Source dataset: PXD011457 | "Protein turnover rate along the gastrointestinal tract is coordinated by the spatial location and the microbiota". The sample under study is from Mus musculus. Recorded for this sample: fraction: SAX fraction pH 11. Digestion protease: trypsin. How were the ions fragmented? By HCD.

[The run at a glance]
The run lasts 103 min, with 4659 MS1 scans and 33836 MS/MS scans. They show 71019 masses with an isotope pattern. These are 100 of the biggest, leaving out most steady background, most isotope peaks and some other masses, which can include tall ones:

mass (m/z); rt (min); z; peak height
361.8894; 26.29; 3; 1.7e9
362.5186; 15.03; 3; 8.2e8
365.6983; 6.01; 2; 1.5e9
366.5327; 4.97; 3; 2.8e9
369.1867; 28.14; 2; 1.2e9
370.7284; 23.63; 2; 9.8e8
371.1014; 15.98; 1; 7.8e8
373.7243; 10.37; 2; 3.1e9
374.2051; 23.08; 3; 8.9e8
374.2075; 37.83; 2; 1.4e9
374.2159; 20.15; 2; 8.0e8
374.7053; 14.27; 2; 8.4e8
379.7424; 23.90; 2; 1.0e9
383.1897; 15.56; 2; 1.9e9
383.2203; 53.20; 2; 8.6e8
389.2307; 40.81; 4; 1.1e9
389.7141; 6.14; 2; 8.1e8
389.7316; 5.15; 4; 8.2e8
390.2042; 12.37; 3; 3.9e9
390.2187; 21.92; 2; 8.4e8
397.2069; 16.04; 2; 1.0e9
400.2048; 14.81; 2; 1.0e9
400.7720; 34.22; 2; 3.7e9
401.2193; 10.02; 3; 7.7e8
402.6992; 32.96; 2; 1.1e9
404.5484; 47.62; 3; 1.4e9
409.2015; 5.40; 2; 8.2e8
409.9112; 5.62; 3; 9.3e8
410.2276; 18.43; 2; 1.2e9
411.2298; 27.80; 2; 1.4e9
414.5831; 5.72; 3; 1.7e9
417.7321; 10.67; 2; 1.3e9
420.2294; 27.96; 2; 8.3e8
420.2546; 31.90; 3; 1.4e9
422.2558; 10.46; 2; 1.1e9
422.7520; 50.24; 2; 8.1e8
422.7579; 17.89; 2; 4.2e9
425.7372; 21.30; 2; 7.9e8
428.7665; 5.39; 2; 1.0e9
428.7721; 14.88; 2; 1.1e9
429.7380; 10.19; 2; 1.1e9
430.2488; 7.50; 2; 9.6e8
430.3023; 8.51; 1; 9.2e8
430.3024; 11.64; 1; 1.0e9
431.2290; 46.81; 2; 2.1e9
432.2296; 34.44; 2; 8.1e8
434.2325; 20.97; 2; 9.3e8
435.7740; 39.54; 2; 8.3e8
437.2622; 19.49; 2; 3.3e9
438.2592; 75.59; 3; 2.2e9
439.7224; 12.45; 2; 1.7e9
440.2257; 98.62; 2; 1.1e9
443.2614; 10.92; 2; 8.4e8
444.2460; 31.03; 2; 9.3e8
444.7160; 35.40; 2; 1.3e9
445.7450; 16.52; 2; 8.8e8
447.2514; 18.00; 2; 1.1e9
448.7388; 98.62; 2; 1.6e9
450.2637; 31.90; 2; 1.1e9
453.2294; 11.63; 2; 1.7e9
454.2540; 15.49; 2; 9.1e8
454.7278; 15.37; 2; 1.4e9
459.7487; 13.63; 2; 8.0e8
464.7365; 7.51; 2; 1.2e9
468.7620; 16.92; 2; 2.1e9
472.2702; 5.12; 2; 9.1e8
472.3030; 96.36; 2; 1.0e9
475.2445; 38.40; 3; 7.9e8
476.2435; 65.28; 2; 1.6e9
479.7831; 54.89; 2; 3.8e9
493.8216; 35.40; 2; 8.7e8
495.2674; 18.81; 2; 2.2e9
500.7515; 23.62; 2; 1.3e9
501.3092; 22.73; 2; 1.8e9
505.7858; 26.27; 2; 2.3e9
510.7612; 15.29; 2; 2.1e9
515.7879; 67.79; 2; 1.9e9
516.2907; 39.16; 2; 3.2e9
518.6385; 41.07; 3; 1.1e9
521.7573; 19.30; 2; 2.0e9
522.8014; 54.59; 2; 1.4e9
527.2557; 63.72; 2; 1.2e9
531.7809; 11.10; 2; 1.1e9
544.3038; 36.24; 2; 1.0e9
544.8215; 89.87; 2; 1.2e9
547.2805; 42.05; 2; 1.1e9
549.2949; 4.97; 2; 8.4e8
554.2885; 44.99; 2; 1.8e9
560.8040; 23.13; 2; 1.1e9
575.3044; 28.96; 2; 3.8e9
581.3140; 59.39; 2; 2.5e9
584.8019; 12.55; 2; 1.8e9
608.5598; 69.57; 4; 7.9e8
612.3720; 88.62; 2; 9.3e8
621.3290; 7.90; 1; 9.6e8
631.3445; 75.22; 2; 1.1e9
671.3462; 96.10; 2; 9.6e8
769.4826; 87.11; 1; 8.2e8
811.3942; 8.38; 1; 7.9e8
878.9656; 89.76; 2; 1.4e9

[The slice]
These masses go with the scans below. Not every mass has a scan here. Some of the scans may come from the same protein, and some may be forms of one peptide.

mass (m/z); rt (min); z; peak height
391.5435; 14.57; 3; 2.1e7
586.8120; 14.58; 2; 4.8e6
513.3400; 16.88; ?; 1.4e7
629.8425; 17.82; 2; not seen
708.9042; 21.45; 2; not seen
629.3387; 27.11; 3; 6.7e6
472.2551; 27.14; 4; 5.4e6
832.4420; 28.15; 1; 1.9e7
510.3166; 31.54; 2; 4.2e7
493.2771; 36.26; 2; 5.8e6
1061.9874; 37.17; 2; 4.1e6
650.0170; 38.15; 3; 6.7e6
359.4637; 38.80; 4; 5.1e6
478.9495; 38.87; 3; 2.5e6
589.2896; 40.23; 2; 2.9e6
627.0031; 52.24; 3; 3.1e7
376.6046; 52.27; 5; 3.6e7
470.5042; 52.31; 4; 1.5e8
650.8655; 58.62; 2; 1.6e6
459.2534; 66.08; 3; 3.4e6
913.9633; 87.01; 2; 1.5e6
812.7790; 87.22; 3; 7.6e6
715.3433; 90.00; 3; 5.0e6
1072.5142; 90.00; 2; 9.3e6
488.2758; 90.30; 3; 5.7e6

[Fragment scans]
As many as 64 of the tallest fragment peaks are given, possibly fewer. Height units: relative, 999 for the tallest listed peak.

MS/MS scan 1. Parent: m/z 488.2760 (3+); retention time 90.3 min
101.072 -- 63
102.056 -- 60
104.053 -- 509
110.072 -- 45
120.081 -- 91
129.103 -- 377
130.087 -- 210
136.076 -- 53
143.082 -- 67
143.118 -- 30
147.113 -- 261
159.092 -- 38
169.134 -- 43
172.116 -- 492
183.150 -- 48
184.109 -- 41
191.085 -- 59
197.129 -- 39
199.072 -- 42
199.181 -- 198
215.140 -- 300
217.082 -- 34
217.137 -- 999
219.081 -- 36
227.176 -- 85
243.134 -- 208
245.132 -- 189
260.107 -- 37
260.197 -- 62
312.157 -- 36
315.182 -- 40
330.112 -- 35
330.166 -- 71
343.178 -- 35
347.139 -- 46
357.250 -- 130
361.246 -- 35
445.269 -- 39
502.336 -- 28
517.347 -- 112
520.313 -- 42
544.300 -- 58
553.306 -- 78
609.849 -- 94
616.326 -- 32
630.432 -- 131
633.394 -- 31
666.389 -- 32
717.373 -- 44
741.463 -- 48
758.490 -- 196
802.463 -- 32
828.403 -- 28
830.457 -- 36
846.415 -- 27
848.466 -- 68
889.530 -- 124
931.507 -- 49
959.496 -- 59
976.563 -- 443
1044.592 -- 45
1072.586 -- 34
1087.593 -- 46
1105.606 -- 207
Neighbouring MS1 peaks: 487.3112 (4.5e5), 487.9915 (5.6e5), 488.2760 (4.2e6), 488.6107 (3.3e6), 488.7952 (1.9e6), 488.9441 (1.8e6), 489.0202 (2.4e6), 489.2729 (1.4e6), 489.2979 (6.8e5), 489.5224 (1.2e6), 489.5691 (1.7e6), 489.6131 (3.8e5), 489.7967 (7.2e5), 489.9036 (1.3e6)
Assignments:
a_2: 217.137
Imm-M: 104.053
y_8: 976.563
y_1-H2O: 129.103
internal-TI: 215.140
y_1: 147.113
y_1-NH3: 130.087
internal-LE: 243.134
y_9: 1105.606
internal-LL-CO: 199.181
y_6: 758.490
b_2: 245.132
y_5: 630.432
y_7: 889.530
y_4: 517.347
y_10++: 609.849
internal-LL: 227.176
y_9++: 553.306
internal-LES: 330.166
Imm-Q: 101.072
y_2: 260.197
Imm-E: 102.056
internal-SM-CO: 191.085
y_9-H2O++: 544.300
y_6-NH3: 741.463
internal-SMQ: 347.139
y_9-H2O: 1087.593
internal-ES-H2O: 199.072
y_7++: 445.269
internal-TI-H2O: 197.129
internal-MQ: 260.107
internal-SM: 219.081
internal-LES-H2O: 312.157
y_3: 361.246
internal-ES: 217.082
y_11++: 666.389
Call: MLLESMQIRTIK
P(correct): 99%

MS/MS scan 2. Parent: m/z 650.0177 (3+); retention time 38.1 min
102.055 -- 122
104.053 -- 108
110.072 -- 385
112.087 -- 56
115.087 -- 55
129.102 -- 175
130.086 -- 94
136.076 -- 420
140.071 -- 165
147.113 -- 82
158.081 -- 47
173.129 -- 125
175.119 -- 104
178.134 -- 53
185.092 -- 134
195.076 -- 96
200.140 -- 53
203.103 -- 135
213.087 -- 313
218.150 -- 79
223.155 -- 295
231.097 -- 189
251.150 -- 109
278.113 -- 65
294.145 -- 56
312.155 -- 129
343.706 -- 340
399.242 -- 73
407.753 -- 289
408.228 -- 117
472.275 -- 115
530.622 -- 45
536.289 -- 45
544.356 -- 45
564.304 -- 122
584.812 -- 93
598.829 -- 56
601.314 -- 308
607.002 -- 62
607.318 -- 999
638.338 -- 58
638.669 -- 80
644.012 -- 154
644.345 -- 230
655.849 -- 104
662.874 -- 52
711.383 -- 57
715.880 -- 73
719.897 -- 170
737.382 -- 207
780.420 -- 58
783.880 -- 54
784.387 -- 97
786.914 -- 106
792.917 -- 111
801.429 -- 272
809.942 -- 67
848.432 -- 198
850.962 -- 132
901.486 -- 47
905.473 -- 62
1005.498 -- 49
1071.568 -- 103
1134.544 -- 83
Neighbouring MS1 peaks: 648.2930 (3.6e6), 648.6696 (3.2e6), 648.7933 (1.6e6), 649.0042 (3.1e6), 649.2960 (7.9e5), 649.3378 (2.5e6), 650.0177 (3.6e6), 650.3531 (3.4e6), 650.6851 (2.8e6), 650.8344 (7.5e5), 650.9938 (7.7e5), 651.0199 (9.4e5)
Assignments: -
Call: none found

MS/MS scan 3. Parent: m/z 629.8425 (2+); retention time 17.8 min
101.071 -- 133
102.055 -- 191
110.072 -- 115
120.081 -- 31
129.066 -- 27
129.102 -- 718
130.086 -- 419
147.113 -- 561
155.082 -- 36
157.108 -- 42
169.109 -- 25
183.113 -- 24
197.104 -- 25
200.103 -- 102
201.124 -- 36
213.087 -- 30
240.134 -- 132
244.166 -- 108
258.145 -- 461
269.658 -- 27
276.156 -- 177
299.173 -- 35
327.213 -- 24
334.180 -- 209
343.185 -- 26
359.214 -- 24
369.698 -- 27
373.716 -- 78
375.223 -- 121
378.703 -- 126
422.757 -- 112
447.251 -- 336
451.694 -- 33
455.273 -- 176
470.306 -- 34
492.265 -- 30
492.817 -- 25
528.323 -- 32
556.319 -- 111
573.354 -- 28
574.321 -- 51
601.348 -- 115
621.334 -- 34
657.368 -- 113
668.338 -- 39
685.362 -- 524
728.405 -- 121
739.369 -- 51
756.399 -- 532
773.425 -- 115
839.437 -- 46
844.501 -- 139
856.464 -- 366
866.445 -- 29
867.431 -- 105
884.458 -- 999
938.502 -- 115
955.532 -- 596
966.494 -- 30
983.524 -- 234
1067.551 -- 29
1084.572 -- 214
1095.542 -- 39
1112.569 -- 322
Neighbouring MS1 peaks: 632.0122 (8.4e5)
Assignments:
b_8: 884.458
y_1-H2O: 129.102
a_9: 955.532
y_1: 147.113
b_7: 756.399
b_6: 685.362
y_2-H2O: 258.145
y_1-NH3: 130.086
a_8: 856.464
b_10: 1112.569
b_9: 983.524
y_10-H2O: 1084.572
b_6-H2O++: 334.180
Imm-E: 102.055
y_2: 276.156
b_4: 455.273
Imm-Q: 101.071
b_7++: 378.703
y_3: 375.223
a_7: 728.405
a_6: 657.368
b_5: 556.319
b_8-NH3: 867.431
internal-AQ: 200.103
b_7-NH3: 739.369
y_5: 574.321
b_10-NH3: 1095.542
b_6-NH3: 668.338
internal-GLQ: 299.173
a_5: 528.323
b_9++: 492.265
b_9-NH3: 966.494
b_8-H2O: 866.445
b_5-H2O++: 269.658
b_7-H2O++: 369.698
b_6++: 343.185
b_2-NH3: 197.104
b_3: 327.213
Call: RGLQTEAQVEK
P(correct): 99%

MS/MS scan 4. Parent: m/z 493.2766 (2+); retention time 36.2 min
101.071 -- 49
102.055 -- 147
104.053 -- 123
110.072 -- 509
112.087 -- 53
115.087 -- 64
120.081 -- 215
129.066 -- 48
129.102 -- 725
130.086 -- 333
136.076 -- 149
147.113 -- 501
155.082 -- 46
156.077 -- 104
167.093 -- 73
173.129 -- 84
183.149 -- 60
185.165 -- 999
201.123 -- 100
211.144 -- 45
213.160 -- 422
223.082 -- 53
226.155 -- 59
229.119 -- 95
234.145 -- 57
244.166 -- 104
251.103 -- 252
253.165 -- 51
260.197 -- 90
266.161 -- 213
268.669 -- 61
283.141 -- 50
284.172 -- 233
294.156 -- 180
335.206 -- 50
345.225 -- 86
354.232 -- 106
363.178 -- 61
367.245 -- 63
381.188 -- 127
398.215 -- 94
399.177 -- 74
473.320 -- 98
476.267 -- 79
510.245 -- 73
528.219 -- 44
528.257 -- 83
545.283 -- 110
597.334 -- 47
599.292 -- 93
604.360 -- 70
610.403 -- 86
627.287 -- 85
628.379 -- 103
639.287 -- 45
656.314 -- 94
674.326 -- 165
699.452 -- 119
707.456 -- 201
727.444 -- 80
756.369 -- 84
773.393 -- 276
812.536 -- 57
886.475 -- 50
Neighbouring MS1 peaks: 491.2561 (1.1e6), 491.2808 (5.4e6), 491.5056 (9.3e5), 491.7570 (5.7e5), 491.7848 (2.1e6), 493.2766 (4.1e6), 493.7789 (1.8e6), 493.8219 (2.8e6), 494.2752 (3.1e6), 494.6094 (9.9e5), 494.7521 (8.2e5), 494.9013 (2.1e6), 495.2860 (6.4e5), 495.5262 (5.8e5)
Assignments:
a_2: 185.165
y_1-H2O: 129.102
Imm-H: 110.072
y_1: 147.113
b_2: 213.160
y_1-NH3: 130.086
y_6: 773.393
y_2: 284.172
Imm-F: 120.081
y_2-H2O: 266.161
y_5: 674.326
Imm-E: 102.055
y_3-NH3: 381.188
y_4: 545.283
internal-VE-CO: 201.123
internal-VE: 229.119
y_3: 398.215
y_5-H2O: 656.314
y_6-NH3: 756.369
y_4-NH3: 528.257
internal-FNH: 399.177
y_7: 886.475
internal-EFNH: 528.219
Call: VLVEFNHK
P(correct): 99%

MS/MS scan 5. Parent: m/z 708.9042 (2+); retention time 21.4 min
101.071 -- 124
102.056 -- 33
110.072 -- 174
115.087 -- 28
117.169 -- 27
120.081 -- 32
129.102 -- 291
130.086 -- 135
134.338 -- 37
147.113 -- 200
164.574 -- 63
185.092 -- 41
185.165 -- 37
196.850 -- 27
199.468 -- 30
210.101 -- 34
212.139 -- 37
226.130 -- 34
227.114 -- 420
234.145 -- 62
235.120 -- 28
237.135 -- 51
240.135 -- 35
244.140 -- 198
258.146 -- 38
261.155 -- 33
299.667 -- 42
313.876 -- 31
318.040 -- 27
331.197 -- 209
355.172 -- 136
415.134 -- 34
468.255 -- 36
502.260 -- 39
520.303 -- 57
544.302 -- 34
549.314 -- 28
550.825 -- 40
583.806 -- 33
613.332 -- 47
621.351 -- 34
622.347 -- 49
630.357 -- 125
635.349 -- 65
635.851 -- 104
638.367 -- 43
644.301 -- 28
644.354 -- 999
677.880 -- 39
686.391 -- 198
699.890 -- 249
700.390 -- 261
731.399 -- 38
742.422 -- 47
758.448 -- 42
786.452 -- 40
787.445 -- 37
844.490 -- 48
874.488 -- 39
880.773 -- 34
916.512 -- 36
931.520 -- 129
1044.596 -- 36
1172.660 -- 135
Assignments:
b_2-NH3: 227.114
y_1-H2O: 129.102
precursor-NH3++ isotope: 700.390
precursor-NH3++: 699.890
y_1: 147.113
b_2: 244.140
b_3-NH3: 355.172
y_1-NH3: 130.086
y_10: 1172.660
y_8: 931.520
y_5: 630.357
Imm-Q: 101.071
b_11++ isotope: 635.851
b_11++: 635.349
b_9++: 520.303
y_7: 844.490
y_5-NH3: 613.332
a_7: 758.448
b_7: 786.452
y_2-H2O: 258.146
y_6: 731.399
b_4-NH3: 468.255
y_9: 1044.596
b_2-H2O: 226.130
Imm-E: 102.056
Call: SRQLSLTPRTEK at M+1
P(correct): 99%

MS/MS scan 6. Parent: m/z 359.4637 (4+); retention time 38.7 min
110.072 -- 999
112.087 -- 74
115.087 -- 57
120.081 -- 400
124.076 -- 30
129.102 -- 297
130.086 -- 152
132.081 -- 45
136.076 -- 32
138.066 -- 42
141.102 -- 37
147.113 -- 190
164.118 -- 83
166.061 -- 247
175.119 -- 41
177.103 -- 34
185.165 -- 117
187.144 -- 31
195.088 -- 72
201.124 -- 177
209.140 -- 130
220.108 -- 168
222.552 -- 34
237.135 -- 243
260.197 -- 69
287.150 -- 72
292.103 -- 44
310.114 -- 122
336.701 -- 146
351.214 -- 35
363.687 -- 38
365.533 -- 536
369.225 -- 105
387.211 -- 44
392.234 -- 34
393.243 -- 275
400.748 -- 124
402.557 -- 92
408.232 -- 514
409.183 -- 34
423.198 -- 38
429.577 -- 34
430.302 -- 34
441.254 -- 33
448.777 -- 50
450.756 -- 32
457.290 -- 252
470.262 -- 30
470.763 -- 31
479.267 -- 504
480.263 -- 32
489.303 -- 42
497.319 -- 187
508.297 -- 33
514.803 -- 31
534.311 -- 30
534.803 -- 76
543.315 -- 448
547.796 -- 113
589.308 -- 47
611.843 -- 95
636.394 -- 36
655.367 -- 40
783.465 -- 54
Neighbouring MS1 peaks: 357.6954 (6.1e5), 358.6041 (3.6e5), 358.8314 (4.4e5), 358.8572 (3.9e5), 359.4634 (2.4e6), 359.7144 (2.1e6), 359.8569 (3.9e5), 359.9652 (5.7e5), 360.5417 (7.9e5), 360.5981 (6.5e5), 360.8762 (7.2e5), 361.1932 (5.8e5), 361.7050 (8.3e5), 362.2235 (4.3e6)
Assignments:
Imm-H: 110.072
y_10+++: 408.232
y_9++: 543.315
Imm-F: 120.081
y_1-H2O: 129.102
y_7++: 457.290
internal-VH: 237.135
y_1: 147.113
y_4: 497.319
y_1-NH3: 130.086
internal-VH-CO: 209.140
y_6++: 400.748
internal-HGD: 310.114
a_2: 185.165
y_10++: 611.843
y_9-NH3++: 534.803
Imm-R-NH3: 112.087
internal-HG: 195.088
y_6-NH3: 783.465
y_7-NH3++: 448.777
internal-HGDI: 423.198
y_5-NH3: 636.394
internal-RPP: 351.214
y_6-NH3++: 392.234
internal-VHGD: 409.183
y_11+++: 441.254
y_8++: 514.803
y_9-H2O++: 534.311
Call: LVHGDIFRPPRK
P(correct): 99%

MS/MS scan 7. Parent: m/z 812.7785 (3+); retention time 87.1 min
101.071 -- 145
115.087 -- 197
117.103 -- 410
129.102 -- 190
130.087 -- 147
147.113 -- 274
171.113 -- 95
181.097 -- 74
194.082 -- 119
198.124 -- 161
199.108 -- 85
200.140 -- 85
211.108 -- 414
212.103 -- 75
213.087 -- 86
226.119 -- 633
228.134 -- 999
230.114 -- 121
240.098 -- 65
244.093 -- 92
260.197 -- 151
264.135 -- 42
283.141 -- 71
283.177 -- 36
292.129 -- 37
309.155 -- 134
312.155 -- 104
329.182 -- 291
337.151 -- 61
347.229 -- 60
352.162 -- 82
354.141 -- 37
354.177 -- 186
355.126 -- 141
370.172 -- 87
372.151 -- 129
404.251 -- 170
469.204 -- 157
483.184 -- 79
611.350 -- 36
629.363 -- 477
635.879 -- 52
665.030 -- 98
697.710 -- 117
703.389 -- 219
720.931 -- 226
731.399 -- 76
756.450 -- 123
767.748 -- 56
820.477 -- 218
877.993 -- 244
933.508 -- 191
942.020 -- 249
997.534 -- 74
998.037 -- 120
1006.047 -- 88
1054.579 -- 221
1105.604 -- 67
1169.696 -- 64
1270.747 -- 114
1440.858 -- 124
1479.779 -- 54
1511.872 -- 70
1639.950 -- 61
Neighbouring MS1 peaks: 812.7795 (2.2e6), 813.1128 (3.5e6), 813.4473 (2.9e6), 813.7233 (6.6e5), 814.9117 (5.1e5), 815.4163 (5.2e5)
Assignments:
b_2: 228.134
internal-PQ: 226.119
y_6: 629.363
b_2-NH3: 211.108
b_3: 329.182
y_1: 147.113
y_18++: 942.020
y_17++: 877.993
y_14++: 720.931
y_20++: 1054.579
y_20+++: 703.389
y_16++: 820.477
y_18-NH3++: 933.508
y_1-H2O: 129.102
internal-PQQ: 354.177
y_4: 404.251
internal-PQ-CO: 198.124
internal-PQQD: 469.204
y_2: 260.197
y_1-NH3: 130.087
Imm-Q: 101.071
internal-QQD: 372.151
y_14: 1440.858
y_15++: 756.450
internal-QT: 230.114
y_19-NH3++ isotope: 998.037
y_12: 1270.747
b_3-NH3: 312.155
internal-GI: 171.113
internal-QD: 244.093
y_19++: 1006.047
internal-PQGS: 370.172
internal-TP: 199.108
a_2: 200.140
internal-QT-H2O: 212.103
y_19-NH3++: 997.534
internal-TP-H2O: 181.097
internal-PQG: 283.141
y_11: 1169.696
y_16: 1639.950
y_3: 347.229
y_12++: 635.879
y_6-H2O: 611.350
Call: VQTPQQDQAGITSIRALPQGSIK
P(correct): 99%

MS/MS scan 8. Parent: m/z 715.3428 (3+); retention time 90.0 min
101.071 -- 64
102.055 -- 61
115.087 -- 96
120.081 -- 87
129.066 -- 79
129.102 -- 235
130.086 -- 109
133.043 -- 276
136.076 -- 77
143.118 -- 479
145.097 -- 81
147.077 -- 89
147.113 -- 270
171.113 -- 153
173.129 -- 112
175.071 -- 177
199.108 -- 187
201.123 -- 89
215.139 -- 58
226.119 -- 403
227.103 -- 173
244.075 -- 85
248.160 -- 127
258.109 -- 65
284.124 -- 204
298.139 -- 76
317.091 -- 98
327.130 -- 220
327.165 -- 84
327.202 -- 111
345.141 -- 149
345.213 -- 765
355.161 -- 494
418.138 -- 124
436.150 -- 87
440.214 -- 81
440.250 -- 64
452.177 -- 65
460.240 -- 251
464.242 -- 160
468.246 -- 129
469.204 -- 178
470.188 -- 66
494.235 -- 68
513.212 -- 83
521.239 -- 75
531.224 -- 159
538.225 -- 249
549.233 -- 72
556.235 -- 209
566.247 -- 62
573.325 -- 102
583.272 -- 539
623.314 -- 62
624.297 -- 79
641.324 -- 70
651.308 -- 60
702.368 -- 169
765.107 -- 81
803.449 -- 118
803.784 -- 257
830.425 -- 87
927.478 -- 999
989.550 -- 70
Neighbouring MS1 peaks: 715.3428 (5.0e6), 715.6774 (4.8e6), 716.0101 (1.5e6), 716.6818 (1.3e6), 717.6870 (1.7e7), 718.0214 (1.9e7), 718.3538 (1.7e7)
Assignments:
y_8: 927.478
y_3: 345.213
internal-PQEID: 583.272
internal-PQE: 355.161
Imm-C(cam): 133.043
y_1: 147.113
y_4: 460.240
y_1-H2O: 129.102
internal-PEGANS: 556.235
internal-PEG: 284.124
internal-PEGAN: 469.204
b_2: 175.071
y_6: 702.368
y_8++: 464.242
b_5-H2O: 531.224
internal-LPQE: 468.246
y_2: 248.160
b_4-H2O: 418.138
y_3-H2O: 327.202
y_1-NH3: 130.086
y_5: 573.325
b_3-H2O: 317.091
a_2: 147.077
y_7: 830.425
b_4: 436.150
a_5: 521.239
b_5: 549.233
internal-EGA: 258.109
Imm-Q: 101.071
Imm-E: 102.055
Call: SSC[Carbamidomethyl]TLPEGANSLPQEIDPTK
P(correct): 99%

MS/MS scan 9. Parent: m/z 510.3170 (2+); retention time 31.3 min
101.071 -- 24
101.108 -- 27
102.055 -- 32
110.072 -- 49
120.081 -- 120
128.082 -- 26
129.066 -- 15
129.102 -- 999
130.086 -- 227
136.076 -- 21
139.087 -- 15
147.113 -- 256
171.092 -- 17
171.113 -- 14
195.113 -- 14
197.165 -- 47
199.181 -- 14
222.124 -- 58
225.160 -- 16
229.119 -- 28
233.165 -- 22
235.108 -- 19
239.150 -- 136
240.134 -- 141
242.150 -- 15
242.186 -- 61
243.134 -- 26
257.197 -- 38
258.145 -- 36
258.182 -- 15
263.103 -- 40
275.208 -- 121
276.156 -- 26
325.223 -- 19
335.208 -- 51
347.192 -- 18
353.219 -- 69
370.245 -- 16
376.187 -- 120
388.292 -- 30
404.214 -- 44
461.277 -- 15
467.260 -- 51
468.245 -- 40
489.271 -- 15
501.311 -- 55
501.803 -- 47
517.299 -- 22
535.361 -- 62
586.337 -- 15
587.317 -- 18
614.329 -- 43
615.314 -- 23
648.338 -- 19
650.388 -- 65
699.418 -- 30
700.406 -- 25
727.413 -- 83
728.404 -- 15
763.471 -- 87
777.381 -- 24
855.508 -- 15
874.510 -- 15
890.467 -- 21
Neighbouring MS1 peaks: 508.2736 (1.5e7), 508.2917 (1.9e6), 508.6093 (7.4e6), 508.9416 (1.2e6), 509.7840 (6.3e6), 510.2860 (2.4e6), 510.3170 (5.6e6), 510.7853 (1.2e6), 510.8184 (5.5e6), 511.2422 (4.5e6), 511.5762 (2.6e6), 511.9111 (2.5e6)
Assignments:
y_1-H2O: 129.102
y_1: 147.113
y_1-NH3: 130.086
b_2-NH3: 240.134
b_2-H2O: 239.150
y_2: 275.208
internal-LDF: 376.187
Imm-F: 120.081
y_6: 763.471
b_6-H2O: 727.413
b_3-NH3: 353.219
y_5: 650.388
y_4: 535.361
internal-KL: 242.186
precursor-H2O++: 501.311
b_4-H2O: 467.260
precursor-NH3++: 501.803
b_5-H2O: 614.329
b_4-NH3: 468.245
internal-DF: 263.103
y_2-H2O: 257.197
y_3: 388.292
internal-LD: 229.119
Imm-K: 101.108
a_1: 101.071
b_5-NH3: 615.314
internal-DF-CO: 235.108
b_3: 370.245
internal-LDFL: 489.271
b_7-H2O: 855.508
y_2-NH3: 258.182
b_6-NH3: 728.404
Call: QKLDFLKK
P(correct): 99%

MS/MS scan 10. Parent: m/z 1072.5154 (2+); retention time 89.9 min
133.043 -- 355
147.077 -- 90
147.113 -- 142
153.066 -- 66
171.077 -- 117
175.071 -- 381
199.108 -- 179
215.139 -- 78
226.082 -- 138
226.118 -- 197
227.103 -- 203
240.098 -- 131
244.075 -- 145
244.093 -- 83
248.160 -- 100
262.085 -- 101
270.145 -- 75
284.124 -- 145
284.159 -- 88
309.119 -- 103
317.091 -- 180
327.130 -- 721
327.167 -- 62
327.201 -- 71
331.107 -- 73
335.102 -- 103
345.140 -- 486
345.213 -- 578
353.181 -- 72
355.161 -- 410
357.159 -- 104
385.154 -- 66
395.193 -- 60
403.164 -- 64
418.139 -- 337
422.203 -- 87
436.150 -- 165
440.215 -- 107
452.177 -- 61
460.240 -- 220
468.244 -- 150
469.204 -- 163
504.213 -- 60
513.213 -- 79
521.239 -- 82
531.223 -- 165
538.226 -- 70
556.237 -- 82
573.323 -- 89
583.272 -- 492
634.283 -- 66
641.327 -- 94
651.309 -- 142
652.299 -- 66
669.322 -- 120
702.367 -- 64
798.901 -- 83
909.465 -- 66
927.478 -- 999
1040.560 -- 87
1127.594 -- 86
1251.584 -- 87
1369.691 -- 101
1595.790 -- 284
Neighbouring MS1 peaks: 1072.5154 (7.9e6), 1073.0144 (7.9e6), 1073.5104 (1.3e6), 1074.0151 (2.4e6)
The same neutral mass as scan 8, in a different charge state and at about the same time. Shared peaks include that scan's b_4, y_1, y_2, y_3, y_4, y_5, y_6 and y_8.
Assignments:
y_8: 927.478
y_3: 345.213
internal-PQEID: 583.272
internal-PQE: 355.161
b_2: 175.071
Imm-C(cam): 133.043
b_4-H2O: 418.139
y_15: 1595.790
y_4: 460.240
internal-PE: 227.103
internal-PQ: 226.118
b_3-H2O: 317.091
internal-PT: 199.108
b_4: 436.150
b_5-H2O: 531.223
internal-PEGAN: 469.204
internal-LPQE: 468.244
internal-PEG: 284.124
internal-C[Carbamidomethyl]T-H2O: 244.075
y_1: 147.113
b_3: 335.102
y_13: 1369.691
internal-C[Carbamidomethyl]T: 262.085
y_2: 248.160
a_2: 147.077
y_5: 573.323
y_9: 1040.560
y_10: 1127.594
internal-PEGANS: 556.237
internal-TL: 215.139
y_3-H2O: 327.201
y_8-H2O: 909.465
y_6: 702.367
Call: SSC[Carbamidomethyl]TLPEGANSLPQEIDPTK
P(correct): 99%

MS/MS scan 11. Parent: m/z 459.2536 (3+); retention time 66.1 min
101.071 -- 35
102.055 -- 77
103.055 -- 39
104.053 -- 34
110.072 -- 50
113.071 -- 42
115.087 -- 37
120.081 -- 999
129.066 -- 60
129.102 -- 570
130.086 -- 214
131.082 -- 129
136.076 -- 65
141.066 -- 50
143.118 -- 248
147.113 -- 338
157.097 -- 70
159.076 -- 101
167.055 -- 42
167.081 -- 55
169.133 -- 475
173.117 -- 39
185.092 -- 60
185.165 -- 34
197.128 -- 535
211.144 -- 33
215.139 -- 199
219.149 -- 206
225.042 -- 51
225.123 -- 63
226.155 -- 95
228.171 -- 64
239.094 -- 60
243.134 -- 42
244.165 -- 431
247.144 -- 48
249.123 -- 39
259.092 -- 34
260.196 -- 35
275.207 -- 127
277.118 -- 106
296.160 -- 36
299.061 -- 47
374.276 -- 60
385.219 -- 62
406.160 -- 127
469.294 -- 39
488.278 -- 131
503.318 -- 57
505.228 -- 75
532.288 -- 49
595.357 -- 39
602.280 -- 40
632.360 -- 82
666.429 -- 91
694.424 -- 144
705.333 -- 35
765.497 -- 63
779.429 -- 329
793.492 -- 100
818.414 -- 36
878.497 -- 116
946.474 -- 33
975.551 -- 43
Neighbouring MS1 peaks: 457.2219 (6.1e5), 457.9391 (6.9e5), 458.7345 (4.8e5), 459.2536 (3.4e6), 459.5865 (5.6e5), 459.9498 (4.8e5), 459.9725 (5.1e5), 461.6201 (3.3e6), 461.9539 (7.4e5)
Assignments:
Imm-F: 120.081
y_1-H2O: 129.102
y_1: 147.113
y_6: 779.429
y_1-NH3: 130.086
a_2: 215.139
y_8++: 488.278
y_2: 275.207
internal-FEE: 406.160
y_7: 878.497
y_5: 632.360
a_1: 102.055
internal-VFEE: 505.228
b_2-H2O: 225.123
y_3: 374.276
y_4: 503.318
y_8: 975.551
b_2: 243.134
internal-PVFEE: 602.280
b_3-H2O: 296.160
Call: ELASPVFEEVKK
P(correct): 99%

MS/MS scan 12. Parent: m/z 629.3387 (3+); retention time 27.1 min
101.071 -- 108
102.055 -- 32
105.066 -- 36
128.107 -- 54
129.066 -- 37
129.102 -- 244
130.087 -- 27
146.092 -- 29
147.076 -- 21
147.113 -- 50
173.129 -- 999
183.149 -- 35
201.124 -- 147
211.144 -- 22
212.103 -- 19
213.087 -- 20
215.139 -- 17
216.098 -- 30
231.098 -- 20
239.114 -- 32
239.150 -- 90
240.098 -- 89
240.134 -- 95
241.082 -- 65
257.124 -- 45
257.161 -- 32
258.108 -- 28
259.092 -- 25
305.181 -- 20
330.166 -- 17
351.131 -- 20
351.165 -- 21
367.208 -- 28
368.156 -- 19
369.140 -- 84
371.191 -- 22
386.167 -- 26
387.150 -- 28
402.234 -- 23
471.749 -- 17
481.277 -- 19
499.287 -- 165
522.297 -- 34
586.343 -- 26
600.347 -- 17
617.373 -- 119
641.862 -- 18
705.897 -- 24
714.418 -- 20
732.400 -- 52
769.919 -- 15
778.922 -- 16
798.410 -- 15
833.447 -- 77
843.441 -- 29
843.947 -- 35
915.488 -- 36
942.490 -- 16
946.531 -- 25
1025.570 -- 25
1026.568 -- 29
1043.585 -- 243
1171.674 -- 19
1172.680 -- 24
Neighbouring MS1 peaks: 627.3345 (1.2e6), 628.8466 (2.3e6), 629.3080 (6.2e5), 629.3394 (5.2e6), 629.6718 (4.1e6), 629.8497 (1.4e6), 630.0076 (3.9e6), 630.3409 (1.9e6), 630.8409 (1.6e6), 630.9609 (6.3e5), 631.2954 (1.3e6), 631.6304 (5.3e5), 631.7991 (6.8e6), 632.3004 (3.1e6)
Assignments:
a_2: 173.129
y_1-H2O: 129.102
y_9: 1043.585
b_2: 201.124
y_5: 617.373
Imm-Q: 101.071
internal-EQ-H2O: 240.098
internal-EEQ-H2O: 369.140
y_7: 833.447
internal-EE-H2O: 241.082
y_6: 732.400
y_1: 147.113
internal-QQ: 257.124
internal-PL-CO: 183.149
y_14++ isotope: 843.947
y_9++: 522.297
y_4-NH3++: 257.161
Imm-E: 102.055
internal-SQ: 216.098
y_9-H2O isotope: 1026.568
y_14++: 843.441
internal-EQ: 258.108
internal-EEQ: 387.150
y_1-NH3: 130.087
internal-EQQ: 386.167
y_10++: 586.343
internal-EE: 259.092
y_8: 946.531
y_9-H2O: 1025.570
y_10 isotope: 1172.680
internal-PL: 211.144
internal-EE-CO: 231.098
internal-EQQ-H2O: 368.156
y_10: 1171.674
y_11-NH3++: 641.862
y_5-NH3: 600.347
internal-LT: 215.139
b_3: 330.166
y_13++: 778.922
y_13-H2O++: 769.919
Call: SIEEQQKPLTDSQRVK
P(correct): 99%

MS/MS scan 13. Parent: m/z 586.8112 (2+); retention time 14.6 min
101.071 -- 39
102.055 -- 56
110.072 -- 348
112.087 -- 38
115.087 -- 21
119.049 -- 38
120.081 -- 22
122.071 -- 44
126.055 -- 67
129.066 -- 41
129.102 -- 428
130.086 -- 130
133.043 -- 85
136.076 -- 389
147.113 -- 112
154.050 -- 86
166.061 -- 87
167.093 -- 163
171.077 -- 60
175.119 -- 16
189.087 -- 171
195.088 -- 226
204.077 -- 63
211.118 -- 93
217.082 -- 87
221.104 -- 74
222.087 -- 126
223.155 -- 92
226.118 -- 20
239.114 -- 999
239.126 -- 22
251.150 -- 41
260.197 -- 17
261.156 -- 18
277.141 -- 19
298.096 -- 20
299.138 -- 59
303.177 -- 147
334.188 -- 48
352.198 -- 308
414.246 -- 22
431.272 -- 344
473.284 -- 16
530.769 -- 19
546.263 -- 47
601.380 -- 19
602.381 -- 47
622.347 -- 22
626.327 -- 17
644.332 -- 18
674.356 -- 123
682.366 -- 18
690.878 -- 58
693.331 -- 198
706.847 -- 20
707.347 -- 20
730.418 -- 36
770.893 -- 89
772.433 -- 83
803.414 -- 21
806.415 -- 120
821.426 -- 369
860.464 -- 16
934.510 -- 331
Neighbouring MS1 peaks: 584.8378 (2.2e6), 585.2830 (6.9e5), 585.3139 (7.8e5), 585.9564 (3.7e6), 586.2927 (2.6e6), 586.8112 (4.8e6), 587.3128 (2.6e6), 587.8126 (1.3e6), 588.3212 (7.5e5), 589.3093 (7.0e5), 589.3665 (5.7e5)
Assignments:
b_2: 239.114
y_1-H2O: 129.102
y_8: 821.426
Imm-H: 110.072
y_4: 431.272
y_9: 934.510
b_3: 352.198
y_1-NH3: 130.086
y_7: 674.356
y_1: 147.113
a_2: 211.118
internal-HI-CO: 223.155
b_2-H2O: 221.104
b_3-H2O: 334.188
internal-GA: 129.066
internal-HI: 251.150
internal-GA-CO: 101.071
Imm-R-NH3: 112.087
y_4-NH3: 414.246
Imm-F: 120.081
y_8-H2O: 803.414
Call: THIFGADGARK
P(correct): 99%

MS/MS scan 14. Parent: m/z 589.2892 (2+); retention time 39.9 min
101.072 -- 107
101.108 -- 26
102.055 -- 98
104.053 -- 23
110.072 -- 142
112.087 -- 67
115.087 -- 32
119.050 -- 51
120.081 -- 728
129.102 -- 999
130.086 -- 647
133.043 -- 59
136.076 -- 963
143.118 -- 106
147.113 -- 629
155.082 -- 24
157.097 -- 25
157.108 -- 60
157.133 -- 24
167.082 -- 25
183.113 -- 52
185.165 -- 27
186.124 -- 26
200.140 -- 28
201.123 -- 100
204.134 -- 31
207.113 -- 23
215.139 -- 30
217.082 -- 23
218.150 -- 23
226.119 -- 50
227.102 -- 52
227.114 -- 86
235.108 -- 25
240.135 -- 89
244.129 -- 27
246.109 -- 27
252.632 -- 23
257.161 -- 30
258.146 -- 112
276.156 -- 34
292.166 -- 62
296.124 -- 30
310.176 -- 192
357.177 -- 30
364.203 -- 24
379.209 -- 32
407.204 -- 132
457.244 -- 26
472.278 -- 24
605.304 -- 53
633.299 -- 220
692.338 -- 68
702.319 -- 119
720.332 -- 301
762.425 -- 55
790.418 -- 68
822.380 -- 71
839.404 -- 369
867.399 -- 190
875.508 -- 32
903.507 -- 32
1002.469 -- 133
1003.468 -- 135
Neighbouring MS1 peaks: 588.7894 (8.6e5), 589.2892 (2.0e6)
Assignments:
y_1-H2O: 129.102
Imm-Y: 136.076
Imm-F: 120.081
y_1-NH3: 130.086
y_1: 147.113
a_7: 839.404
b_6: 720.332
b_5: 633.299
y_2: 310.176
b_7: 867.399
b_3: 407.204
b_6-H2O: 702.319
Imm-E: 102.055
b_2-NH3: 227.114
a_6: 692.338
Imm-R-NH3: 112.087
y_2-H2O: 292.166
a_5: 605.304
internal-PE: 227.102
a_3: 379.209
Imm-K: 101.108
y_3: 457.244
internal-SF: 235.108
internal-SF-CO: 207.113
b_4++: 252.632
internal-ES: 217.082
Call: RSYPESFYK at M+1
P(correct): 99%

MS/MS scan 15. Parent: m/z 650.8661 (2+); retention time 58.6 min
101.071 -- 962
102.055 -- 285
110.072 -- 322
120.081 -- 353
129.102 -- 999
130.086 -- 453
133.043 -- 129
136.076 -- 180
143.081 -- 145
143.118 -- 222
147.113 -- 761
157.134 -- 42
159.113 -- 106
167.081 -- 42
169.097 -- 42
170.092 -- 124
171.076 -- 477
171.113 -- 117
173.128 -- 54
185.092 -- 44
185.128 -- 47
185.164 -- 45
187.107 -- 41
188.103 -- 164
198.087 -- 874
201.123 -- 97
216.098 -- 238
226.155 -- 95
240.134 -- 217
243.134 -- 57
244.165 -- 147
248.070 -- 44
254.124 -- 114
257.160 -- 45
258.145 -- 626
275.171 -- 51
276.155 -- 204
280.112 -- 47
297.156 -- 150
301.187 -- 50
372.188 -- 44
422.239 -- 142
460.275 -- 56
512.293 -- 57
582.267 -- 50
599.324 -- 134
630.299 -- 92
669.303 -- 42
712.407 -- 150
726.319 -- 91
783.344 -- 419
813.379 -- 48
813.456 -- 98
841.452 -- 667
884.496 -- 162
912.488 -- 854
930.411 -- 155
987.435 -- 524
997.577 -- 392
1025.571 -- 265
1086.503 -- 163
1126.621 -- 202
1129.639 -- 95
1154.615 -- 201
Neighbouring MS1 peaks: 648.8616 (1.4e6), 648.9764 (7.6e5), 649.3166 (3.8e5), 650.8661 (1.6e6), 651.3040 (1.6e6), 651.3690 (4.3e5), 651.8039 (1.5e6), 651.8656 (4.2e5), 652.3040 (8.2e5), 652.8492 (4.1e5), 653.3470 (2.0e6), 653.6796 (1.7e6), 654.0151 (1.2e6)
Assignments:
y_1-H2O: 129.102
Imm-Q: 101.071
b_8: 912.488
y_1: 147.113
b_7: 841.452
y_2-H2O: 258.145
y_1-NH3: 130.086
a_9: 997.577
Imm-E: 102.055
b_9: 1025.571
y_2: 276.155
a_10: 1126.621
b_10: 1154.615
a_8: 884.496
b_6: 712.407
b_5: 599.324
b_2-NH3: 254.124
a_7: 813.456
b_4: 512.293
y_4: 460.275
Call: NRLQSLEAIEK
P(correct): 99%

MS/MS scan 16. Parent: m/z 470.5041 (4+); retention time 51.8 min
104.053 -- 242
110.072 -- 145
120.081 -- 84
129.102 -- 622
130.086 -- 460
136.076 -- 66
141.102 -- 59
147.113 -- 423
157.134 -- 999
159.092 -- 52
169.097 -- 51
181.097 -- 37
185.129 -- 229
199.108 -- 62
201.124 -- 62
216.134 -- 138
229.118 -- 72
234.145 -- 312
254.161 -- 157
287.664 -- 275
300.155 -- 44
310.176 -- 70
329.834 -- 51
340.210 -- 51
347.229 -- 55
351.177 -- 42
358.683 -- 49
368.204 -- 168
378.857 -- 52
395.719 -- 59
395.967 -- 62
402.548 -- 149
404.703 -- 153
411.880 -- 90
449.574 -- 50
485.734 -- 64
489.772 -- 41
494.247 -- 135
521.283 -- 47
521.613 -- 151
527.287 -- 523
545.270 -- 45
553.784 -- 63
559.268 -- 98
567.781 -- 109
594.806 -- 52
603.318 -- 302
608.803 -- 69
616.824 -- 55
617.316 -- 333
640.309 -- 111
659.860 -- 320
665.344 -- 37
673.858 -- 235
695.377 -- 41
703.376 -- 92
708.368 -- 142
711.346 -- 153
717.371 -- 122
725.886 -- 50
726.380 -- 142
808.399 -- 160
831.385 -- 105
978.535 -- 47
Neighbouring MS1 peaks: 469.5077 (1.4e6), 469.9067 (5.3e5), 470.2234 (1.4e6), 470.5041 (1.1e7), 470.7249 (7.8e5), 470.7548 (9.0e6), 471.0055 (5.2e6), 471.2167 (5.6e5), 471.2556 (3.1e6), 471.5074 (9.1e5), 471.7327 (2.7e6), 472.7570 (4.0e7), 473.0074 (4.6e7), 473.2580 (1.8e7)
Assignments:
a_2: 157.134
y_1-H2O: 129.102
y_13+++: 527.287
y_1-NH3: 130.086
y_1: 147.113
y_2: 234.145
y_15+++: 603.318
b_2: 185.129
internal-PRN: 368.204
Imm-H: 110.072
y_2-H2O: 216.134
Imm-F: 120.081
y_13++++ isotope: 395.967
y_13++++: 395.719
y_3: 347.229
y_8: 978.535
b_3: 300.155
y_8++: 489.772
Call: ALDPRNPHNDRFVLSK
P(correct): 90%

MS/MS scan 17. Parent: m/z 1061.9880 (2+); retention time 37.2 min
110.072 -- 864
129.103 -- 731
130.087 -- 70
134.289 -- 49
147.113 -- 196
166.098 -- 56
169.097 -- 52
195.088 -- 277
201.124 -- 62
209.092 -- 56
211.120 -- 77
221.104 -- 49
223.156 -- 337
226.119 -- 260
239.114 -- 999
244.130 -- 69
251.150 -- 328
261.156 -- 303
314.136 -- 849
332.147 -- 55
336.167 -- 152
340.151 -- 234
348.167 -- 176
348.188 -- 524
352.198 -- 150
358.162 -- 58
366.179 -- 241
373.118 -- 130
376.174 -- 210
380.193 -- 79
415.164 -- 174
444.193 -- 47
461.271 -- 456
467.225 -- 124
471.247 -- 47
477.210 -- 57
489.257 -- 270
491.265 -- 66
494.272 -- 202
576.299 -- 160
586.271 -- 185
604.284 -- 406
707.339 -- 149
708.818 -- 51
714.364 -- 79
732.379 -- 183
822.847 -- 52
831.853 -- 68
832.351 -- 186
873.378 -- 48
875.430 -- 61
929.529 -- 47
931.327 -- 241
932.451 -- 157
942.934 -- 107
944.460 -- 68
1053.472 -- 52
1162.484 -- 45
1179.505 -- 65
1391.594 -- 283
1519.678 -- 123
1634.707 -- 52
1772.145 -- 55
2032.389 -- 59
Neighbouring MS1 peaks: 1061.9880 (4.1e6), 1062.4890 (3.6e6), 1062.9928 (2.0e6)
Assignments:
b_2: 239.114
Imm-H: 110.072
y_1-H2O: 129.103
y_3: 348.188
y_4: 461.271
b_5: 604.284
internal-HI-CO: 223.156
internal-HI: 251.150
y_2: 261.156
y_13: 1391.594
b_4: 489.257
internal-GPA: 226.119
internal-HID: 366.179
b_3: 376.174
internal-HIDK: 494.272
y_1: 147.113
b_5-H2O: 586.271
b_6: 732.379
internal-PAMD: 415.164
y_5: 576.299
y_9: 932.451
internal-THI: 352.198
y_6: 707.339
internal-PDC[Carbamidomethyl]: 373.118
internal-THID: 467.225
y_14: 1519.678
y_17++: 942.934
b_6-H2O: 714.364
a_2: 211.120
y_1-NH3: 130.087
y_2-NH3: 244.130
b_15++: 831.853
b_8: 944.460
y_11: 1179.505
internal-IS: 201.124
y_8: 875.430
b_3-H2O: 358.162
y_15: 1634.707
internal-PA: 169.097
precursor-NH3++: 1053.472
b_15-H2O++: 822.847
b_13++: 708.818
b_2-H2O: 221.104
b_4-H2O: 471.247
y_11-NH3: 1162.484
Call: HTHIDKPDC[Carbamidomethyl]SGPAMDISNK
P(correct): 99%

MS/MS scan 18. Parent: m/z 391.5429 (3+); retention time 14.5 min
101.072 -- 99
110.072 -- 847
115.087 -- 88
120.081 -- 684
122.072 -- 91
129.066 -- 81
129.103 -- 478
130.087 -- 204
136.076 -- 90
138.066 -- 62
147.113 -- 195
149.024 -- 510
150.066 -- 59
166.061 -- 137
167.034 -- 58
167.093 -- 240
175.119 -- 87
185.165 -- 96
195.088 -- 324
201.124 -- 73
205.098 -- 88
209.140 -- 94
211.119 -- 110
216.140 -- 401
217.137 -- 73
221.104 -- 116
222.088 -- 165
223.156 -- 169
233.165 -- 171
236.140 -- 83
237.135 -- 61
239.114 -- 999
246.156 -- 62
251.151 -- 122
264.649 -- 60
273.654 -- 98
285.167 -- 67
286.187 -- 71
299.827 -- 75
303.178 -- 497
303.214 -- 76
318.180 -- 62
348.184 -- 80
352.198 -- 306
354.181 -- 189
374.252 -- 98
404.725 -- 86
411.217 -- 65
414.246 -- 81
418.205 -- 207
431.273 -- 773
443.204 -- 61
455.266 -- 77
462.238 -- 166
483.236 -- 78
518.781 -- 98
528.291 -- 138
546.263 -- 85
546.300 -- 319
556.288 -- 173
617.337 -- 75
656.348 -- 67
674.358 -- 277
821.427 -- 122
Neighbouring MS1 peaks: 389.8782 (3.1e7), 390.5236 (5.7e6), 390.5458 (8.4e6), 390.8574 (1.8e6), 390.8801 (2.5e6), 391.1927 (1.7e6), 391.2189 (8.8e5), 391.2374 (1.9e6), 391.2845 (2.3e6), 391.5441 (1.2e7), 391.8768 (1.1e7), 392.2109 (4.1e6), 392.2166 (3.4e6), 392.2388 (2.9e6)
Same neutral mass as scan 13, at another charge and at about the same time. The peaks in common include that scan's b_2, b_3, y_1, y_4, y_7 and y_8.
Assignments:
b_2: 239.114
Imm-H: 110.072
y_4: 431.273
Imm-F: 120.081
y_1-H2O: 129.103
y_4++: 216.140
y_5: 546.300
b_3: 352.198
y_7: 674.358
y_1-NH3: 130.087
y_1: 147.113
b_5: 556.288
internal-HI-CO: 223.156
y_5-H2O: 528.291
y_8: 821.427
internal-HI: 251.151
b_2-H2O: 221.104
a_2: 211.119
internal-GA-CO: 101.072
y_5++: 273.654
y_3: 374.252
internal-FG: 205.098
y_4-NH3: 414.246
internal-GA: 129.066
y_2: 303.214
y_6: 617.337
y_2-NH3: 286.187
y_7-H2O: 656.348
internal-GAR: 285.167
y_8++: 411.217
internal-IFG: 318.180
y_5-H2O++: 264.649
Call: THIFGADGARK
P(correct): 99%

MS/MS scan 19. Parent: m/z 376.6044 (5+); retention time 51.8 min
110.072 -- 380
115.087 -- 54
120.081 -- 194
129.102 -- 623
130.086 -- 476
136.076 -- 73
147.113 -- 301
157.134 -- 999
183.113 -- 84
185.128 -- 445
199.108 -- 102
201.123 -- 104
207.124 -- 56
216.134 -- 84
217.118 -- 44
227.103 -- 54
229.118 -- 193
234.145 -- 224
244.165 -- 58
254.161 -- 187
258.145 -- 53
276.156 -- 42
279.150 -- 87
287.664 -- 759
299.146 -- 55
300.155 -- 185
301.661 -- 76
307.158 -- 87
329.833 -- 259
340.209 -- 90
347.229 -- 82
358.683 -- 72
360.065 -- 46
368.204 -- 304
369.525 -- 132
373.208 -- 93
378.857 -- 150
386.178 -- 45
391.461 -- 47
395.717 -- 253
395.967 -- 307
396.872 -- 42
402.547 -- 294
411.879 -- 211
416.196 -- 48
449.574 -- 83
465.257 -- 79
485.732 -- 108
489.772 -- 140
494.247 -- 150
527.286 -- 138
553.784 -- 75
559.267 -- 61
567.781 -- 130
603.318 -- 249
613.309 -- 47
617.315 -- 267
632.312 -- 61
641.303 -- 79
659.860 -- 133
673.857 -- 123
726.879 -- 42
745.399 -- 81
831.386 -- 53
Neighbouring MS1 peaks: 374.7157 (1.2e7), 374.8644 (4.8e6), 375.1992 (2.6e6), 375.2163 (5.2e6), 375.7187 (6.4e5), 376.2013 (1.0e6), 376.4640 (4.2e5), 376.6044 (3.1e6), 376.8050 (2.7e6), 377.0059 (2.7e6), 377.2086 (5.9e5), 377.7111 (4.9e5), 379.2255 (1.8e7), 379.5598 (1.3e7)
The same neutral mass as scan 16, at another charge and at about the same time. Shared peaks include scan 16's b_2, b_3, y_1, y_2, y_3, y_8++, y_13+++ and y_15+++.
Assignments:
a_2: 157.134
y_1-H2O: 129.102
y_1-NH3: 130.086
b_2: 185.128
Imm-H: 110.072
internal-PRN: 368.204
y_1: 147.113
y_15+++: 603.318
y_2: 234.145
Imm-F: 120.081
b_3: 300.155
y_8++: 489.772
y_13+++: 527.286
y_2-H2O: 216.134
y_3: 347.229
internal-PRNP: 465.257
internal-NDR: 386.178
y_2-NH3: 217.118
Call: ALDPRNPHNDRFVLSK
P(correct): 90%

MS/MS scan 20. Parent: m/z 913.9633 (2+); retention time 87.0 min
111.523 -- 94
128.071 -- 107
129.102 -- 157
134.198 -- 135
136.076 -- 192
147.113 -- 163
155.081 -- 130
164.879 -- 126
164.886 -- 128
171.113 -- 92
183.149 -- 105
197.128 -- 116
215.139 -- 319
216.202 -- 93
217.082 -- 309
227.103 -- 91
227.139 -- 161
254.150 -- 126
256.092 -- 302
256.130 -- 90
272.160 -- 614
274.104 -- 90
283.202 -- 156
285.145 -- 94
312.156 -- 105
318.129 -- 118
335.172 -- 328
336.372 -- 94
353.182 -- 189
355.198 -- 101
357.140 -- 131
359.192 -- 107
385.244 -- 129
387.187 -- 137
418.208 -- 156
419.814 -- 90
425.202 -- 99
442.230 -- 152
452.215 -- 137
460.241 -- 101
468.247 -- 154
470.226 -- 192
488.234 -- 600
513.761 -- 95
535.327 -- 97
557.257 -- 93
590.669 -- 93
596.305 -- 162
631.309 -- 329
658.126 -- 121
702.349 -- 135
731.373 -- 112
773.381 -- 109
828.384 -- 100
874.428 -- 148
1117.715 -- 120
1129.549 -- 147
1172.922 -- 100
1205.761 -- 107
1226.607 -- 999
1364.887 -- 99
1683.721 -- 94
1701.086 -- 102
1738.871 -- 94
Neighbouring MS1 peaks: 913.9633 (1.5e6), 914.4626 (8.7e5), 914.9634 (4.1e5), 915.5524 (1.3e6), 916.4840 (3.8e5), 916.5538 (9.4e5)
Assignments:
y_12: 1226.607
internal-TGL: 272.160
b_5: 488.234
y_5: 631.309
b_2: 215.139
internal-DTG-H2O: 256.092
Imm-Y: 136.076
b_5-H2O: 470.226
internal-PGPT: 353.182
y_1: 147.113
y_1-H2O: 129.102
y_4: 468.247
internal-PTTAA: 442.230
y_8: 874.428
y_11: 1129.549
internal-DTGL: 387.187
y_6: 702.349
internal-TGL-H2O: 254.150
internal-TDT: 318.129
b_2-H2O: 197.128
y_7: 773.381
b_3-H2O: 312.156
a_5: 460.241
internal-DTG: 274.104
internal-GPT: 256.130
Call: LTDTGLPGPTTAAYSYAK
P(correct): 98%

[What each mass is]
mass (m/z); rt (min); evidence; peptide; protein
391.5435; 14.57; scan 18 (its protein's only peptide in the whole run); THIFGADGARK; Nubpl (rests on one peptide)
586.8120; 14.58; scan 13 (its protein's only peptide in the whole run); THIFGADGARK; Nubpl (rests on one peptide)
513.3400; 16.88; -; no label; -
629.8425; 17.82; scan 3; RGLQTEAQVEK; Cttnbp2nl
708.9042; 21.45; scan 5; SRQLSLTPRTEK at M+1; Mrpl39
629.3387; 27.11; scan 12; SIEEQQKPLTDSQRVK; Ago2
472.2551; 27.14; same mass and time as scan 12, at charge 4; SIEEQQKPLTDSQRVK; Ago2
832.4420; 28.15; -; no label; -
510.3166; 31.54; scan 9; QKLDFLKK; Tm9sf2
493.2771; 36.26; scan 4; VLVEFNHK; Commd10
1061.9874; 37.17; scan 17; HTHIDKPDC[Carbamidomethyl]SGPAMDISNK; Tm9sf2
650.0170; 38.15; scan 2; no label; -
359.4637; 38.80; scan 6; LVHGDIFRPPRK; Tm9sf2
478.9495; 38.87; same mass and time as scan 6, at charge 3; LVHGDIFRPPRK; Tm9sf2
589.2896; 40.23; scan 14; RSYPESFYK at M+1; Ocln
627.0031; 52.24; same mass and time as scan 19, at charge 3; ALDPRNPHNDRFVLSK; Tkt
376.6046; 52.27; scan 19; ALDPRNPHNDRFVLSK; Tkt
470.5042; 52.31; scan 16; ALDPRNPHNDRFVLSK; Tkt
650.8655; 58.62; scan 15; NRLQSLEAIEK; Filip1l
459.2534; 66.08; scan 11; ELASPVFEEVKK; Wars2
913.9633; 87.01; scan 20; LTDTGLPGPTTAAYSYAK; Cttnbp2nl
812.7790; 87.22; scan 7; VQTPQQDQAGITSIRALPQGSIK; Myo19
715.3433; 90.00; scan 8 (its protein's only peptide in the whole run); SSC[Carbamidomethyl]TLPEGANSLPQEIDPTK; Tm9sf4 (rests on one peptide)
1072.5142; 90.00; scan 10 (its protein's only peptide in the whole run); SSC[Carbamidomethyl]TLPEGANSLPQEIDPTK; Tm9sf4 (rests on one peptide)
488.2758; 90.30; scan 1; MLLESMQIRTIK; Myo19

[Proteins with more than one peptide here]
- Scans 1 and 7: 2 peptides of Unconventional myosin-XIX (Myo19, Q5SV80). These scans cover residues 344-355 and 903-925 of its 963 residues.
- Scans 3 and 20: 2 peptides of CTTNBP2 N-terminal-like protein (Cttnbp2nl, Q99LJ0). These scans cover residues 227-237 and 330-347 of its 638 residues.
- Scans 6, 9 and 17: 3 peptides of Transmembrane 9 superfamily member 2 (Tm9sf2, P58021). These scans cover residues 136-143, 241-259 and 349-360 of its 662 residues.